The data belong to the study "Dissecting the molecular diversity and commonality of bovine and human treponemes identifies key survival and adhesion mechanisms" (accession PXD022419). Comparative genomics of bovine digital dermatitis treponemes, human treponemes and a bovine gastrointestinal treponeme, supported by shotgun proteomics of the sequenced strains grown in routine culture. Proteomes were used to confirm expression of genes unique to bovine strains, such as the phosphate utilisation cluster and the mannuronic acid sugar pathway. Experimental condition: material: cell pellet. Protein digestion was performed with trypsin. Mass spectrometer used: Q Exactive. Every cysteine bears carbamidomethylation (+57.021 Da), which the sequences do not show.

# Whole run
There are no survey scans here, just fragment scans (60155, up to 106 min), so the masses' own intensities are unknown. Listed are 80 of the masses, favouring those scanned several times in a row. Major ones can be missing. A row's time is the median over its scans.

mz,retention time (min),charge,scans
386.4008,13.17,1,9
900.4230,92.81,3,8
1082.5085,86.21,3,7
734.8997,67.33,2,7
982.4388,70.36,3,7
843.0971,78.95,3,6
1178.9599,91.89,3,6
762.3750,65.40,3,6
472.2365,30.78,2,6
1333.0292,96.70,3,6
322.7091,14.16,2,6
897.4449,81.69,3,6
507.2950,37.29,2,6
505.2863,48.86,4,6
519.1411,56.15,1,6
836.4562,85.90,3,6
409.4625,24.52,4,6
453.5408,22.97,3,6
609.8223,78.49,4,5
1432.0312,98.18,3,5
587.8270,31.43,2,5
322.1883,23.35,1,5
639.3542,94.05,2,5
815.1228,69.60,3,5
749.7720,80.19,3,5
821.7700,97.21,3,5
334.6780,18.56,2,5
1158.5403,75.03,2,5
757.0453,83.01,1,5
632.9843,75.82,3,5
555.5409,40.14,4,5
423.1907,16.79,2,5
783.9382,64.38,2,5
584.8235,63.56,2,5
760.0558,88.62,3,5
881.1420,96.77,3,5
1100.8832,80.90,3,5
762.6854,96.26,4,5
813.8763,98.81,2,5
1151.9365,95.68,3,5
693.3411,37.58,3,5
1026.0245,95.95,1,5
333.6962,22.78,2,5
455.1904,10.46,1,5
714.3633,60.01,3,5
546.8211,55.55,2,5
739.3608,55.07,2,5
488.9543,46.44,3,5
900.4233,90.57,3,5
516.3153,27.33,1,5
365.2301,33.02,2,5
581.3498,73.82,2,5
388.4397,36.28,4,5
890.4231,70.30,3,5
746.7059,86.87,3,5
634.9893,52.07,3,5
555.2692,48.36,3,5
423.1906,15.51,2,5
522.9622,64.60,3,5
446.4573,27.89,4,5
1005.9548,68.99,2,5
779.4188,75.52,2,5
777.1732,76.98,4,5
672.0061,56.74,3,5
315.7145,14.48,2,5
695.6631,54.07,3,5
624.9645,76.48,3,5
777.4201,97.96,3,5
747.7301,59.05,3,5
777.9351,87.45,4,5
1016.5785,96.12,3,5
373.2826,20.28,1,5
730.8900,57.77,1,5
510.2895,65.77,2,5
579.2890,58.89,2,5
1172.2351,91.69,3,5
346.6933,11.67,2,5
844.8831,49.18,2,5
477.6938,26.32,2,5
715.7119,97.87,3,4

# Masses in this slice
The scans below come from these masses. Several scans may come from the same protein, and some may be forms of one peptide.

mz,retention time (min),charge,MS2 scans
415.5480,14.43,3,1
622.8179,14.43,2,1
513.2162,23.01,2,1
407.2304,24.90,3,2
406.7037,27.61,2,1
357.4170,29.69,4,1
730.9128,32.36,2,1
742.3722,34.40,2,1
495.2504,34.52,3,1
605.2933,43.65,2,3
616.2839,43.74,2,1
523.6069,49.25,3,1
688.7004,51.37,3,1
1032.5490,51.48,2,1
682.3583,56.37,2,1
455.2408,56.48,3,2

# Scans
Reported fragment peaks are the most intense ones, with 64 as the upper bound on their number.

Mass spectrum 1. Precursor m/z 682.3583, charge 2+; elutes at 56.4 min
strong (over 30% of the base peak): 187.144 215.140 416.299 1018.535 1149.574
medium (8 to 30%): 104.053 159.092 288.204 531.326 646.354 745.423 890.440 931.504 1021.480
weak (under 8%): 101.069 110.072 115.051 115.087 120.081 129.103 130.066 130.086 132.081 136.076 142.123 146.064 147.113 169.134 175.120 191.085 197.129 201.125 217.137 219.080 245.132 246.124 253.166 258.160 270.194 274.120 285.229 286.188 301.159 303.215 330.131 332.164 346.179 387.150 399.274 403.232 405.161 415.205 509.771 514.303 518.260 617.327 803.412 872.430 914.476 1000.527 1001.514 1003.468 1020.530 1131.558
Top candidate: TLMSWVDDIRK
Confidence: 0.99
Other possibilities: none
Protein: Pyruvate, phosphate dikinase (ppdK, A0A0B7GVS2, Treponema phagedenis)
Peak assignments: immonium M = 104.053 | y(1)-H2O = 129.103 | y(1)-NH3 = 130.086 | y(1) = 147.113 | immonium W = 159.092 | a(2) = 187.144 | internal-MS-CO = 191.085 | b(2)-H2O = 197.129 | b(2) = 215.140 | internal-LM-CO = 217.137 | internal-MS = 219.080 | internal-LM = 245.132 | internal-SW-CO = 246.124 | internal-IR = 270.194 | internal-SW = 274.120 | y(2)-NH3 = 286.188 | y(2) = 303.215 | internal-VDD = 330.131 | internal-LMS = 332.164 | b(3) = 346.179 | internal-MSW-H2O = 387.150 | y(3)-NH3 = 399.274 | internal-MSW = 405.161 | b(4)-H2O = 415.205 | y(3) = 416.299 | y(8)^2+ = 509.771 | y(4)-NH3 = 514.303 | y(4) = 531.326 | y(5) = 646.354 | y(6) = 745.423 | y(7)-NH3 = 914.476 | y(7) = 931.504 | y(8)-H2O = 1000.527 | y(8)-NH3 = 1001.514 | y(8) = 1018.535 | y(9)-H2O = 1131.558 | y(9) = 1149.574

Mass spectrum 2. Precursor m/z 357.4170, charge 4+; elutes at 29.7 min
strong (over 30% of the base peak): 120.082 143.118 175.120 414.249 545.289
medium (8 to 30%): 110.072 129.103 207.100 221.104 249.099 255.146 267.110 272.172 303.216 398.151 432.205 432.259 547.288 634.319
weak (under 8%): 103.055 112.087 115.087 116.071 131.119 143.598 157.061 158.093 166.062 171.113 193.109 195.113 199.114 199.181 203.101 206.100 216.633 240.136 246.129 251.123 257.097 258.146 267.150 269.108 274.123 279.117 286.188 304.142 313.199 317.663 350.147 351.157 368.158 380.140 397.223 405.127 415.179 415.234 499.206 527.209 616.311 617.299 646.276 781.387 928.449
Top candidate: TEHMFFSDEKR
Confidence: 0.99
Other possibilities: none
Protein: Pyruvate, phosphate dikinase (ppdK, A0A0B7GVS2, Treponema phagedenis)
Peak assignments: immonium H = 110.072 | immonium R-NH3 = 112.087 | immonium F = 120.082 | y(2)-NH3^2+ = 143.598 | y(1)-NH3 = 158.093 | y(1) = 175.120 | a(2) = 203.101 | y(3)^2+ = 216.633 | internal-EK-H2O = 240.136 | internal-EH-H2O = 249.099 | internal-MF-CO = 251.123 | internal-EK = 258.146 | internal-EH = 267.110 | internal-HM = 269.108 | internal-MF = 279.117 | y(2)-NH3 = 286.188 | y(2) = 303.216 | y(5)^2+ = 317.663 | b(3)-H2O = 350.147 | b(3) = 368.158 | internal-EHM-H2O = 380.140 | internal-EHM = 398.151 | y(3)-H2O = 414.249 | y(3)-NH3 = 415.234 | y(3) = 432.259 | y(4) = 547.288 | y(5)-H2O = 616.311 | y(5) = 634.319 | y(6) = 781.387 | y(7) = 928.449

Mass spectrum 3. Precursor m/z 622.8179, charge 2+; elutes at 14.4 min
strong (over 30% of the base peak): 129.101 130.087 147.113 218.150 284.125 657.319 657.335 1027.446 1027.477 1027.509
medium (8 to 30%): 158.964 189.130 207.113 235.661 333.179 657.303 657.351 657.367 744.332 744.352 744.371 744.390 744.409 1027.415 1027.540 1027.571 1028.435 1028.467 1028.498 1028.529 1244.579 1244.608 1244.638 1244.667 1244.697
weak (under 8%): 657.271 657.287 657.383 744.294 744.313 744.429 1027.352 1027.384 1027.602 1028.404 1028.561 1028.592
Top candidate: VRTNADSPADAK
Confidence: 0.90
Other possibilities: none
Protein: Pyruvate, phosphate dikinase (ppdK, A0A0B7GVS2, Treponema phagedenis)
Peak assignments: y(1)-NH3 = 130.087 | y(1) = 147.113 | y(2) = 218.150 | internal-PAD = 284.125 | y(3) = 333.179 | b(6) = 657.335 | b(7) = 744.371 | b(10) = 1027.477

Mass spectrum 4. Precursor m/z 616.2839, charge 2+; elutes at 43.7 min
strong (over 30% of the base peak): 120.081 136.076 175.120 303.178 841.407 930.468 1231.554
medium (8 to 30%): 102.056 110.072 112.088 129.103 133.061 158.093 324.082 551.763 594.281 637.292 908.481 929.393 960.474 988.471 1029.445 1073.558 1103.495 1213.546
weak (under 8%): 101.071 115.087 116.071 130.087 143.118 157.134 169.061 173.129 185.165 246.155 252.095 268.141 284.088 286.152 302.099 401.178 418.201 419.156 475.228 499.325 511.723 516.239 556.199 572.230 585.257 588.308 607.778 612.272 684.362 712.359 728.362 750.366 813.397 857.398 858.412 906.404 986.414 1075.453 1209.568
Top candidate: EGDYITLDGAR with a sodium ion in place of a proton (+21.982 Da); the site is not settled
Confidence: 0.90
Other possibilities: none
Protein: Pyruvate, phosphate dikinase (ppdK, A0A0B7GVS2, Treponema phagedenis)
Peak assignments: immonium R-NH3 = 112.088 | immonium Y = 136.076 | y(1)-NH3 = 158.093 | y(1) = 175.120 | y(2) = 246.155 | y(3)-NH3 = 286.152 | y(3) = 303.178 | b(3) = 324.082 | y(4)-NH3 = 401.178 | y(4) = 418.201 | prec-NH3^2+ = 607.778 | y(8) = 908.481 | b(8) = 929.393 | b(9) = 986.414 | prec = 1231.554

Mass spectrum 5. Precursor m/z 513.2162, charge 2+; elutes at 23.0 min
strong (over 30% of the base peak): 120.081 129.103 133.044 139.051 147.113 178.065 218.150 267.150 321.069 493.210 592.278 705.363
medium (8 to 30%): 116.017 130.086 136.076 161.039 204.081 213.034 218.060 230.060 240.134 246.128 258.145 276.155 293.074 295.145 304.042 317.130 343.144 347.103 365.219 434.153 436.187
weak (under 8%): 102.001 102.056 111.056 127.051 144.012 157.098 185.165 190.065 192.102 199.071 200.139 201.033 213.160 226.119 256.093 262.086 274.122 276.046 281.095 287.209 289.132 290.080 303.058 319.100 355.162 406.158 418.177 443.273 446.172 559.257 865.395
Top candidate: CCIVGCEK
Confidence: 0.99
Other possibilities: none
Protein: Pyruvate, phosphate dikinase (ppdK, A0A0B7GVS2, Treponema phagedenis)
Peak assignments: immonium E = 102.056 | y(1)-H2O = 129.103 | y(1)-NH3 = 130.086 | a(1) = 133.044 | y(1) = 147.113 | internal-VG = 157.098 | internal-IV-CO = 185.165 | internal-GC-CO = 190.065 | internal-IV = 213.160 | internal-GC = 218.060 | internal-CI-CO = 246.128 | y(2)-H2O = 258.145 | internal-CE-CO = 262.086 | internal-CI = 274.122 | y(2) = 276.155 | internal-CE = 290.080 | a(2) = 293.074 | b(2)-H2O = 303.058 | internal-VGC = 317.130 | b(2) = 321.069 | internal-GCE = 347.103 | a(3) = 406.158 | y(3)-H2O = 418.177 | b(3) = 434.153 | y(3) = 436.187 | internal-VGCE = 446.172 | y(4) = 493.210 | y(5) = 592.278 | y(6) = 705.363 | y(7) = 865.395

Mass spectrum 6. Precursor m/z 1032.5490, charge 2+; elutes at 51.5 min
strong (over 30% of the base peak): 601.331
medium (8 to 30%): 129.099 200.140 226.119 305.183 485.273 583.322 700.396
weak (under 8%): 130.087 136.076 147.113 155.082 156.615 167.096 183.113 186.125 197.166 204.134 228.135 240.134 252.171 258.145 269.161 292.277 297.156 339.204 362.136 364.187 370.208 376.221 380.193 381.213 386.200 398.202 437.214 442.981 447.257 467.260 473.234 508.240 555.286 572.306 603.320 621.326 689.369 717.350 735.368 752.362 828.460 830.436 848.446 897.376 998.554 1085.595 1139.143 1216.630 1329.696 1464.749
Top candidate: NLKESYIMSGIGAVPGAATGK
Confidence: 0.99
Other possibilities: none
Protein: Pyruvate, phosphate dikinase (ppdK, A0A0B7GVS2, Treponema phagedenis)
Peak assignments: y(1)-NH3 = 130.087 | immonium Y = 136.076 | y(1) = 147.113 | internal-PG = 155.082 | y(2)-H2O = 186.125 | a(2) = 200.140 | y(2) = 204.134 | internal-PGA = 226.119 | b(2) = 228.135 | internal-KE-H2O = 240.134 | internal-KE = 258.145 | internal-PGAA = 297.156 | y(3) = 305.183 | b(3)-NH3 = 339.204 | internal-SYI = 364.187 | y(4) = 376.221 | internal-PGAAT = 398.202 | y(5) = 447.257 | b(4)-H2O = 467.260 | b(4) = 485.273 | internal-KESY = 508.240 | b(5) = 572.306 | y(7)-H2O = 583.322 | y(7) = 601.331 | y(8) = 700.396 | b(6)-H2O = 717.350 | b(6) = 735.368 | y(10) = 828.460 | b(7)-H2O = 830.436 | b(7) = 848.446 | y(12) = 998.554 | y(13) = 1085.595 | y(14) = 1216.630

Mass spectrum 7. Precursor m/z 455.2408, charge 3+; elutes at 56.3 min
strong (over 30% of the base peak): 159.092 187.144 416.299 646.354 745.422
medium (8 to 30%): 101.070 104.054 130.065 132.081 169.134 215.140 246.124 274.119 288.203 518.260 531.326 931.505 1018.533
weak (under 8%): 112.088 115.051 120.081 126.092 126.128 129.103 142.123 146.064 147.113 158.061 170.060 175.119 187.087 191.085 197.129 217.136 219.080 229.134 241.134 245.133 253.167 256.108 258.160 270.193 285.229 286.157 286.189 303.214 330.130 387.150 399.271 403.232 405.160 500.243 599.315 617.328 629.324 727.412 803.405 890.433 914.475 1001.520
Same neutral mass as scan 1, at another charge and at about the same time. Shared peaks include scan 1's y(1), y(2), y(3), y(4), y(5), y(6), y(7) and y(8).
Top candidate: TLMSWVDDIRK
Confidence: 0.99
Other possibilities: none
Protein: Pyruvate, phosphate dikinase (ppdK, A0A0B7GVS2, Treponema phagedenis)
Peak assignments: immonium M = 104.054 | immonium R-NH3 = 112.088 | y(1)-H2O = 129.103 | y(1) = 147.113 | immonium W = 159.092 | a(2) = 187.144 | internal-MS-CO = 191.085 | b(2)-H2O = 197.129 | b(2) = 215.140 | internal-LM-CO = 217.136 | internal-MS = 219.080 | internal-LM = 245.133 | internal-SW-CO = 246.124 | internal-SW-H2O = 256.108 | internal-WV-CO = 258.160 | internal-IR = 270.193 | internal-SW = 274.119 | internal-WV = 286.157 | y(2)-NH3 = 286.189 | y(2) = 303.214 | internal-VDD = 330.130 | internal-MSW-H2O = 387.150 | y(3)-NH3 = 399.271 | internal-MSW = 405.160 | y(3) = 416.299 | y(4) = 531.326 | y(5)-NH3 = 629.324 | y(5) = 646.354 | y(6)-H2O = 727.412 | y(6) = 745.422 | y(7)-NH3 = 914.475 | y(7) = 931.505 | y(8) = 1018.533

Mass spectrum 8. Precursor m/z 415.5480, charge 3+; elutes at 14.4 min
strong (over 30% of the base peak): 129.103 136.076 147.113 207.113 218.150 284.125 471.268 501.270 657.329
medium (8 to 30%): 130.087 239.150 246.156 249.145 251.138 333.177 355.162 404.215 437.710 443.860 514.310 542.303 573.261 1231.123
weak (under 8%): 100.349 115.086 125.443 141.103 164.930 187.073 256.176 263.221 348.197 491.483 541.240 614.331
Same neutral mass as scan 3, at another charge and at about the same time. The peaks in common include scan 3's b(6), y(1), y(2) and y(3).
Top candidate: VRTNADSPADAK
Confidence: 0.99
Other possibilities: none
Protein: Pyruvate, phosphate dikinase (ppdK, A0A0B7GVS2, Treponema phagedenis)
Peak assignments: y(1)-H2O = 129.103 | y(1)-NH3 = 130.087 | y(1) = 147.113 | internal-AD = 187.073 | y(2) = 218.150 | b(2)-NH3 = 239.150 | y(5)^2+ = 251.138 | b(2) = 256.176 | internal-PAD = 284.125 | y(3) = 333.177 | internal-PADA = 355.162 | y(4) = 404.215 | b(4) = 471.268 | y(5) = 501.270 | a(5) = 514.310 | b(5) = 542.303 | b(6) = 657.329

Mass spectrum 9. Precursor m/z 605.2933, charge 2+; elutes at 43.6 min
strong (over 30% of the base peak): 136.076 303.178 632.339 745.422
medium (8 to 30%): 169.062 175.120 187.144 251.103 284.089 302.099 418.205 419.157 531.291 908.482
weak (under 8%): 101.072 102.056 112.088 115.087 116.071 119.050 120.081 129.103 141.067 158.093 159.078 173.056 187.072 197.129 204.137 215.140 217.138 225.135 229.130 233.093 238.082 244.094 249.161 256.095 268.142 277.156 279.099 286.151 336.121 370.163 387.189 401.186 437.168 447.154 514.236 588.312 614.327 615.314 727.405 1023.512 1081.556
Relative to scan 4, this peptide measures about 21.98 Da lighter. Recurring here: that scan's y(1), y(3), y(4) and y(8). Shifted by that mass: scan 4's b(3) to 302.099.
Top candidate: EGDYITLDGAR
Confidence: 0.99
Other possibilities: none
Protein: Pyruvate, phosphate dikinase (ppdK, A0A0B7GVS2, Treponema phagedenis)
Peak assignments: a(1) = 102.056 | immonium R-NH3 = 112.088 | immonium Y = 136.076 | y(1)-NH3 = 158.093 | a(2) = 159.078 | b(2)-H2O = 169.062 | internal-GD = 173.056 | y(1) = 175.120 | b(2) = 187.072 | internal-IT-CO = 187.144 | internal-IT-H2O = 197.129 | internal-IT = 215.140 | y(2)-NH3 = 229.130 | internal-DGA = 244.094 | internal-YI-CO = 249.161 | internal-DY-CO = 251.103 | internal-YI = 277.156 | internal-DY = 279.099 | b(3)-H2O = 284.089 | y(3)-NH3 = 286.151 | b(3) = 302.099 | y(3) = 303.178 | internal-GDY = 336.121 | internal-TLDG = 387.189 | y(4) = 418.205 | b(4)-H2O = 447.154 | y(5) = 531.291 | y(6)-H2O = 614.327 | y(6)-NH3 = 615.314 | y(6) = 632.339 | y(7)-H2O = 727.405 | y(7) = 745.422 | y(8) = 908.482 | y(9) = 1023.512

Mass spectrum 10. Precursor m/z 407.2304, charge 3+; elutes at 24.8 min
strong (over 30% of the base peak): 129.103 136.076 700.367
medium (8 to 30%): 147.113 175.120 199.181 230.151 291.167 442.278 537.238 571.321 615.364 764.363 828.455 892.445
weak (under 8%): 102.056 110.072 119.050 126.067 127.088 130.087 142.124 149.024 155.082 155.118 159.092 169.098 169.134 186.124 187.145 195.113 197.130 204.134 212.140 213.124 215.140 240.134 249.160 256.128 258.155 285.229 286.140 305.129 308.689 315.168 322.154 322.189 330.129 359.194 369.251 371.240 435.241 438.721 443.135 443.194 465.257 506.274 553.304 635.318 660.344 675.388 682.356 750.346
Top candidate: LITKEEAIM[+15.9949]R
Confidence: 0.98
Other possibilities: none
Protein: Pyruvate, phosphate dikinase (ppdK, A0A0B7GVS2, Treponema phagedenis)
Peak assignments: immonium E = 102.056 | y(1) = 175.120 | a(2) = 199.181 | y(2)-CH4SO = 258.155 | y(2)-NH3 = 305.129 | y(2) = 322.154 | y(3)-CH4SO = 371.240 | y(3) = 435.241 | y(4)-CH4SO = 442.278 | y(4) = 506.274 | y(5)-CH4SO = 571.321 | y(5) = 635.318 | y(6)-CH4SO = 700.367 | y(6) = 764.363 | y(7)-CH4SO = 828.455 | y(7) = 892.445

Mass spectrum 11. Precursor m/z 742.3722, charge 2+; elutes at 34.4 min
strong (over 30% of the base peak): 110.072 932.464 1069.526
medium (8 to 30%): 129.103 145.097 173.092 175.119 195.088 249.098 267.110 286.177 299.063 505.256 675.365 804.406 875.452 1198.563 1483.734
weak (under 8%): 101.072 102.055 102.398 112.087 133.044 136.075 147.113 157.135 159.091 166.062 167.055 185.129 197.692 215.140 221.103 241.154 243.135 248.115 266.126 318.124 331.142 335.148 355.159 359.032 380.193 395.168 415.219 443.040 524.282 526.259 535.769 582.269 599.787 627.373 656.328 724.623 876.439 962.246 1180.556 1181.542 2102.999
Top candidate: TAIEHGAEGIGLCR
Confidence: 0.99
Other possibilities: none
Protein: Pyruvate, phosphate dikinase (ppdK, A0A0B7GVS2, Treponema phagedenis)
Peak assignments: immonium E = 102.055 | immonium H = 110.072 | immonium R-NH3 = 112.087 | immonium C(cam) = 133.044 | a(2) = 145.097 | internal-AI-CO = 157.135 | b(2) = 173.092 | y(1) = 175.119 | internal-AI = 185.129 | internal-HG = 195.088 | internal-IE-CO = 215.140 | internal-IE = 243.135 | internal-EH-H2O = 249.098 | internal-HGA = 266.126 | internal-EH = 267.110 | b(3) = 286.177 | y(2)-NH3 = 318.124 | internal-GLC = 331.142 | y(2) = 335.148 | internal-IEH = 380.193 | internal-EHGA = 395.168 | b(4) = 415.219 | y(4) = 505.256 | y(10)-H2O^2+ = 526.259 | y(11)^2+ = 599.787 | y(12)^2+ = 656.328 | y(6) = 675.365 | y(7) = 804.406 | y(9) = 932.464 | y(10) = 1069.526 | y(11)-H2O = 1180.556 | y(11)-NH3 = 1181.542 | y(11) = 1198.563 | prec = 1483.734

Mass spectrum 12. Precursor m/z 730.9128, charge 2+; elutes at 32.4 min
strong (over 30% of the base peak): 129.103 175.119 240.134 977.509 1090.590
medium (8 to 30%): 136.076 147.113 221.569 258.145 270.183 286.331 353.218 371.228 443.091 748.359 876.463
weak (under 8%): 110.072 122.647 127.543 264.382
Top candidate: EKLITKEEAIMR
Confidence: 0.99
Other possibilities: none
Protein: Pyruvate, phosphate dikinase (ppdK, A0A0B7GVS2, Treponema phagedenis)
Peak assignments: y(1) = 175.119 | b(2)-H2O = 240.134 | b(2) = 258.145 | b(3)-H2O = 353.218 | b(3) = 371.228 | y(6) = 748.359 | y(7) = 876.463 | y(8) = 977.509 | y(9) = 1090.590

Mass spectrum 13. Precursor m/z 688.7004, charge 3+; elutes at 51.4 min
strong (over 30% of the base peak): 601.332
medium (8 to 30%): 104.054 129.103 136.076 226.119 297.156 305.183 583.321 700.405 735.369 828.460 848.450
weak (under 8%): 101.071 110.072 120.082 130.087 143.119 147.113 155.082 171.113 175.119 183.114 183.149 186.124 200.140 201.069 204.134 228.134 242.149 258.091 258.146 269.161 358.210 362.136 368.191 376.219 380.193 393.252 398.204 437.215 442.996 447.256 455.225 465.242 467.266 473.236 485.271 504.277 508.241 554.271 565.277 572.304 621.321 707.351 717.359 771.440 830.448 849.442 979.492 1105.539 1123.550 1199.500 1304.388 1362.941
The same neutral mass as scan 6, in a different charge state and at about the same time. The peaks in common include that scan's y(1), y(2), y(3), y(4), y(5), y(7), y(8) and y(10).
Top candidate: NLKESYIMSGIGAVPGAATGK
Confidence: 0.99
Other possibilities: none
Protein: Pyruvate, phosphate dikinase (ppdK, A0A0B7GVS2, Treponema phagedenis)
Peak assignments: immonium M = 104.054 | y(1)-H2O = 129.103 | y(1)-NH3 = 130.087 | immonium Y = 136.076 | internal-GI-CO = 143.119 | y(1) = 147.113 | internal-PG = 155.082 | internal-GI = 171.113 | y(2)-H2O = 186.124 | a(2) = 200.140 | y(2) = 204.134 | internal-PGA = 226.119 | b(2) = 228.134 | internal-IGA = 242.149 | internal-KE = 258.146 | internal-PGAA = 297.156 | y(3) = 305.183 | y(4)-H2O = 358.210 | b(6)^2+ = 368.191 | y(4) = 376.219 | internal-PGAAT = 398.204 | y(5) = 447.256 | internal-PGAATG = 455.225 | b(4)-H2O = 467.266 | b(4) = 485.271 | y(6) = 504.277 | internal-KESY = 508.241 | b(5) = 572.304 | y(7)-H2O = 583.321 | y(7) = 601.332 | y(8) = 700.405 | b(6)-H2O = 717.359 | b(6) = 735.369 | y(9) = 771.440 | y(10) = 828.460 | b(7)-H2O = 830.448 | b(7) = 848.450 | b(8) = 979.492 | b(10)-H2O = 1105.539 | b(10) = 1123.550

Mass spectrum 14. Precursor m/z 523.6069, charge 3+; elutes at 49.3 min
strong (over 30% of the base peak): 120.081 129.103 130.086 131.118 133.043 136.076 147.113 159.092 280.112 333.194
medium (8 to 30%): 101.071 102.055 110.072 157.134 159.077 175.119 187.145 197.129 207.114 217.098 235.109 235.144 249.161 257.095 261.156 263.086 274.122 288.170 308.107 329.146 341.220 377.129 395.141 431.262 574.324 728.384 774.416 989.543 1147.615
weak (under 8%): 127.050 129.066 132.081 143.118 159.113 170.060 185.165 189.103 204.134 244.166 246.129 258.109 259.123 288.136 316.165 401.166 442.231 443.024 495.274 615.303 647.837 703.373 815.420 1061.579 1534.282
Top candidate: ICFSASKAEQLWK as its M+1 isotope
Confidence: 0.99
Other possibilities: none
Protein: Pyruvate, phosphate dikinase (ppdK, A0A0B7GVS2, Treponema phagedenis)
Peak assignments: immonium Q = 101.071 | immonium E = 102.055 | immonium F = 120.081 | y(1)-H2O = 129.103 | y(1)-NH3 = 130.086 | immonium C(cam) = 133.043 | y(1) = 147.113 | immonium W = 159.092 | a(2) = 246.129 | b(2) = 274.122 | y(2)-NH3 = 316.165 | internal-AEQ = 329.146 | y(2) = 333.194 | internal-CFS-H2O = 377.129 | internal-CFS = 395.141 | internal-AEQL = 442.231 | y(8)^2+ = 495.274 | y(11)^2+ = 647.837 | y(5) = 703.373 | y(6) = 774.416 | y(8) = 989.543 | y(10) = 1147.615

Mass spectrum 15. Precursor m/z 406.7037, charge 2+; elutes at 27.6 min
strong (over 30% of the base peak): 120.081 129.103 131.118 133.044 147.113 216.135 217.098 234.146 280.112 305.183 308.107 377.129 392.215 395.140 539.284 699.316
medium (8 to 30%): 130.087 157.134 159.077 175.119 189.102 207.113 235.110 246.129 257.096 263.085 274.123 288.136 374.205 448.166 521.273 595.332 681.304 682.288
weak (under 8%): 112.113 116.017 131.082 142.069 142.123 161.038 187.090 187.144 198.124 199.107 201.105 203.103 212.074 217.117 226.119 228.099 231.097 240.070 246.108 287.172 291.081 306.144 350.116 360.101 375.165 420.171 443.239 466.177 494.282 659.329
Top candidate: ICFSASK
Confidence: 0.99
Other possibilities: none
Protein: Pyruvate, phosphate dikinase (ppdK, A0A0B7GVS2, Treponema phagedenis)
Peak assignments: immonium F = 120.081 | y(1)-H2O = 129.103 | y(1)-NH3 = 130.087 | internal-SA-CO = 131.082 | immonium C(cam) = 133.044 | y(1) = 147.113 | internal-SA = 159.077 | internal-FS-CO = 207.113 | y(2)-H2O = 216.135 | internal-FS-H2O = 217.098 | y(2)-NH3 = 217.117 | internal-SAS-H2O = 228.099 | y(2) = 234.146 | internal-FS = 235.110 | internal-SAS = 246.108 | a(2) = 246.129 | b(2) = 274.123 | internal-CF-CO = 280.112 | y(3)-H2O = 287.172 | internal-FSA-H2O = 288.136 | y(3) = 305.183 | internal-FSA = 306.144 | internal-CF = 308.107 | y(4)-H2O = 374.205 | internal-CFS-H2O = 377.129 | y(4) = 392.215 | internal-CFS = 395.140 | internal-CFSA = 466.177 | y(5)-H2O = 521.273 | y(5) = 539.284 | y(6)-H2O = 681.304 | y(6)-NH3 = 682.288 | y(6) = 699.316

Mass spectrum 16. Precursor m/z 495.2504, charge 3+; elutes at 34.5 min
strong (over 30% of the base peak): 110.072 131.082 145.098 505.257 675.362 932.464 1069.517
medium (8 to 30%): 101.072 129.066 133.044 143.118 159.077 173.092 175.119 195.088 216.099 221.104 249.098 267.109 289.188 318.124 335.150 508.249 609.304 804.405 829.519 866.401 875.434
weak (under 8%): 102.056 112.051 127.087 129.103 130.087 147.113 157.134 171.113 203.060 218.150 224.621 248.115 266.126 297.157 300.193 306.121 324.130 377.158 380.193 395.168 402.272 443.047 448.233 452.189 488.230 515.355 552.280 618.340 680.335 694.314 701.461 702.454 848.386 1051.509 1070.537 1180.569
Same neutral mass as scan 11, in a different charge state and at about the same time. Shared peaks include scan 11's b(2), y(1), y(2), y(4), y(6), y(7), y(9) and y(10).
Top candidate: TAIEHGAEGIGLCR
Confidence: 0.99
Other possibilities: none
Protein: Pyruvate, phosphate dikinase (ppdK, A0A0B7GVS2, Treponema phagedenis)
Peak assignments: internal-GA-CO = 101.072 | immonium E = 102.056 | immonium H = 110.072 | internal-GA = 129.066 | immonium C(cam) = 133.044 | internal-GI-CO = 143.118 | a(2) = 145.098 | internal-GI = 171.113 | b(2) = 173.092 | y(1) = 175.119 | internal-HG = 195.088 | y(3)^2+ = 224.621 | internal-EH-H2O = 249.098 | internal-HGA = 266.126 | internal-EH = 267.109 | internal-EHG-H2O = 306.121 | y(2)-NH3 = 318.124 | internal-EHG = 324.130 | y(2) = 335.150 | internal-IEH = 380.193 | internal-EHGA = 395.168 | y(3) = 448.233 | y(4)-NH3 = 488.230 | y(4) = 505.257 | b(5) = 552.280 | b(6) = 609.304 | y(5) = 618.340 | y(6) = 675.362 | b(7) = 680.335 | y(7) = 804.405 | b(9)-H2O = 848.386 | b(9) = 866.401 | y(8) = 875.434 | y(9) = 932.464 | y(10)-H2O = 1051.509 | y(10) = 1069.517
Probably mixed in: SAGASVLIAAK (2+, m/z 494.30): y(1) = 147.113 | b(2) = 159.077 | b(3) = 216.099 | y(2) = 218.150 | y(3) = 289.188 | y(4) = 402.272 | y(5) = 515.355 | y(7) = 701.461 | y(9) = 829.519

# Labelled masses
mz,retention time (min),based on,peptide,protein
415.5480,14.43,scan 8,VRTNADSPADAK,ppdK
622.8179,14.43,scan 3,VRTNADSPADAK,ppdK
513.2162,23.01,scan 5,CCIVGCEK,ppdK
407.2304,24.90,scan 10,LITKEEAIM[+15.9949]R,ppdK
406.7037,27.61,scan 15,ICFSASK,ppdK
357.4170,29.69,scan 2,TEHMFFSDEKR,ppdK
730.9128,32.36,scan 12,EKLITKEEAIMR,ppdK
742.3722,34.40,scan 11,TAIEHGAEGIGLCR,ppdK
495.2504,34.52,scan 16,TAIEHGAEGIGLCR,ppdK
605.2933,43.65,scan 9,EGDYITLDGAR,ppdK
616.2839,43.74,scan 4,EGDYITLDGAR with a sodium ion in place of a proton (+21.982 Da) (unlocalised),ppdK
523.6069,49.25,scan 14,ICFSASKAEQLWK as its M+1 isotope,ppdK
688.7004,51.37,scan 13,NLKESYIMSGIGAVPGAATGK,ppdK
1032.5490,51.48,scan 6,NLKESYIMSGIGAVPGAATGK,ppdK
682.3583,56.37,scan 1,TLMSWVDDIRK,ppdK
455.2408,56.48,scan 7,TLMSWVDDIRK,ppdK

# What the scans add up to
- Scans 1, 2, 3, 4, 5, 6, 7, 8, 9, 10, 11, 12, 13, 14, 15 and 16: 11 peptides of Pyruvate, phosphate dikinase (ppdK, A0A0B7GVS2, Treponema phagedenis). These scans cover residues 371-382, 402-435, 483-490, 509-519, 540-550 and 553-589 of its 896 residues.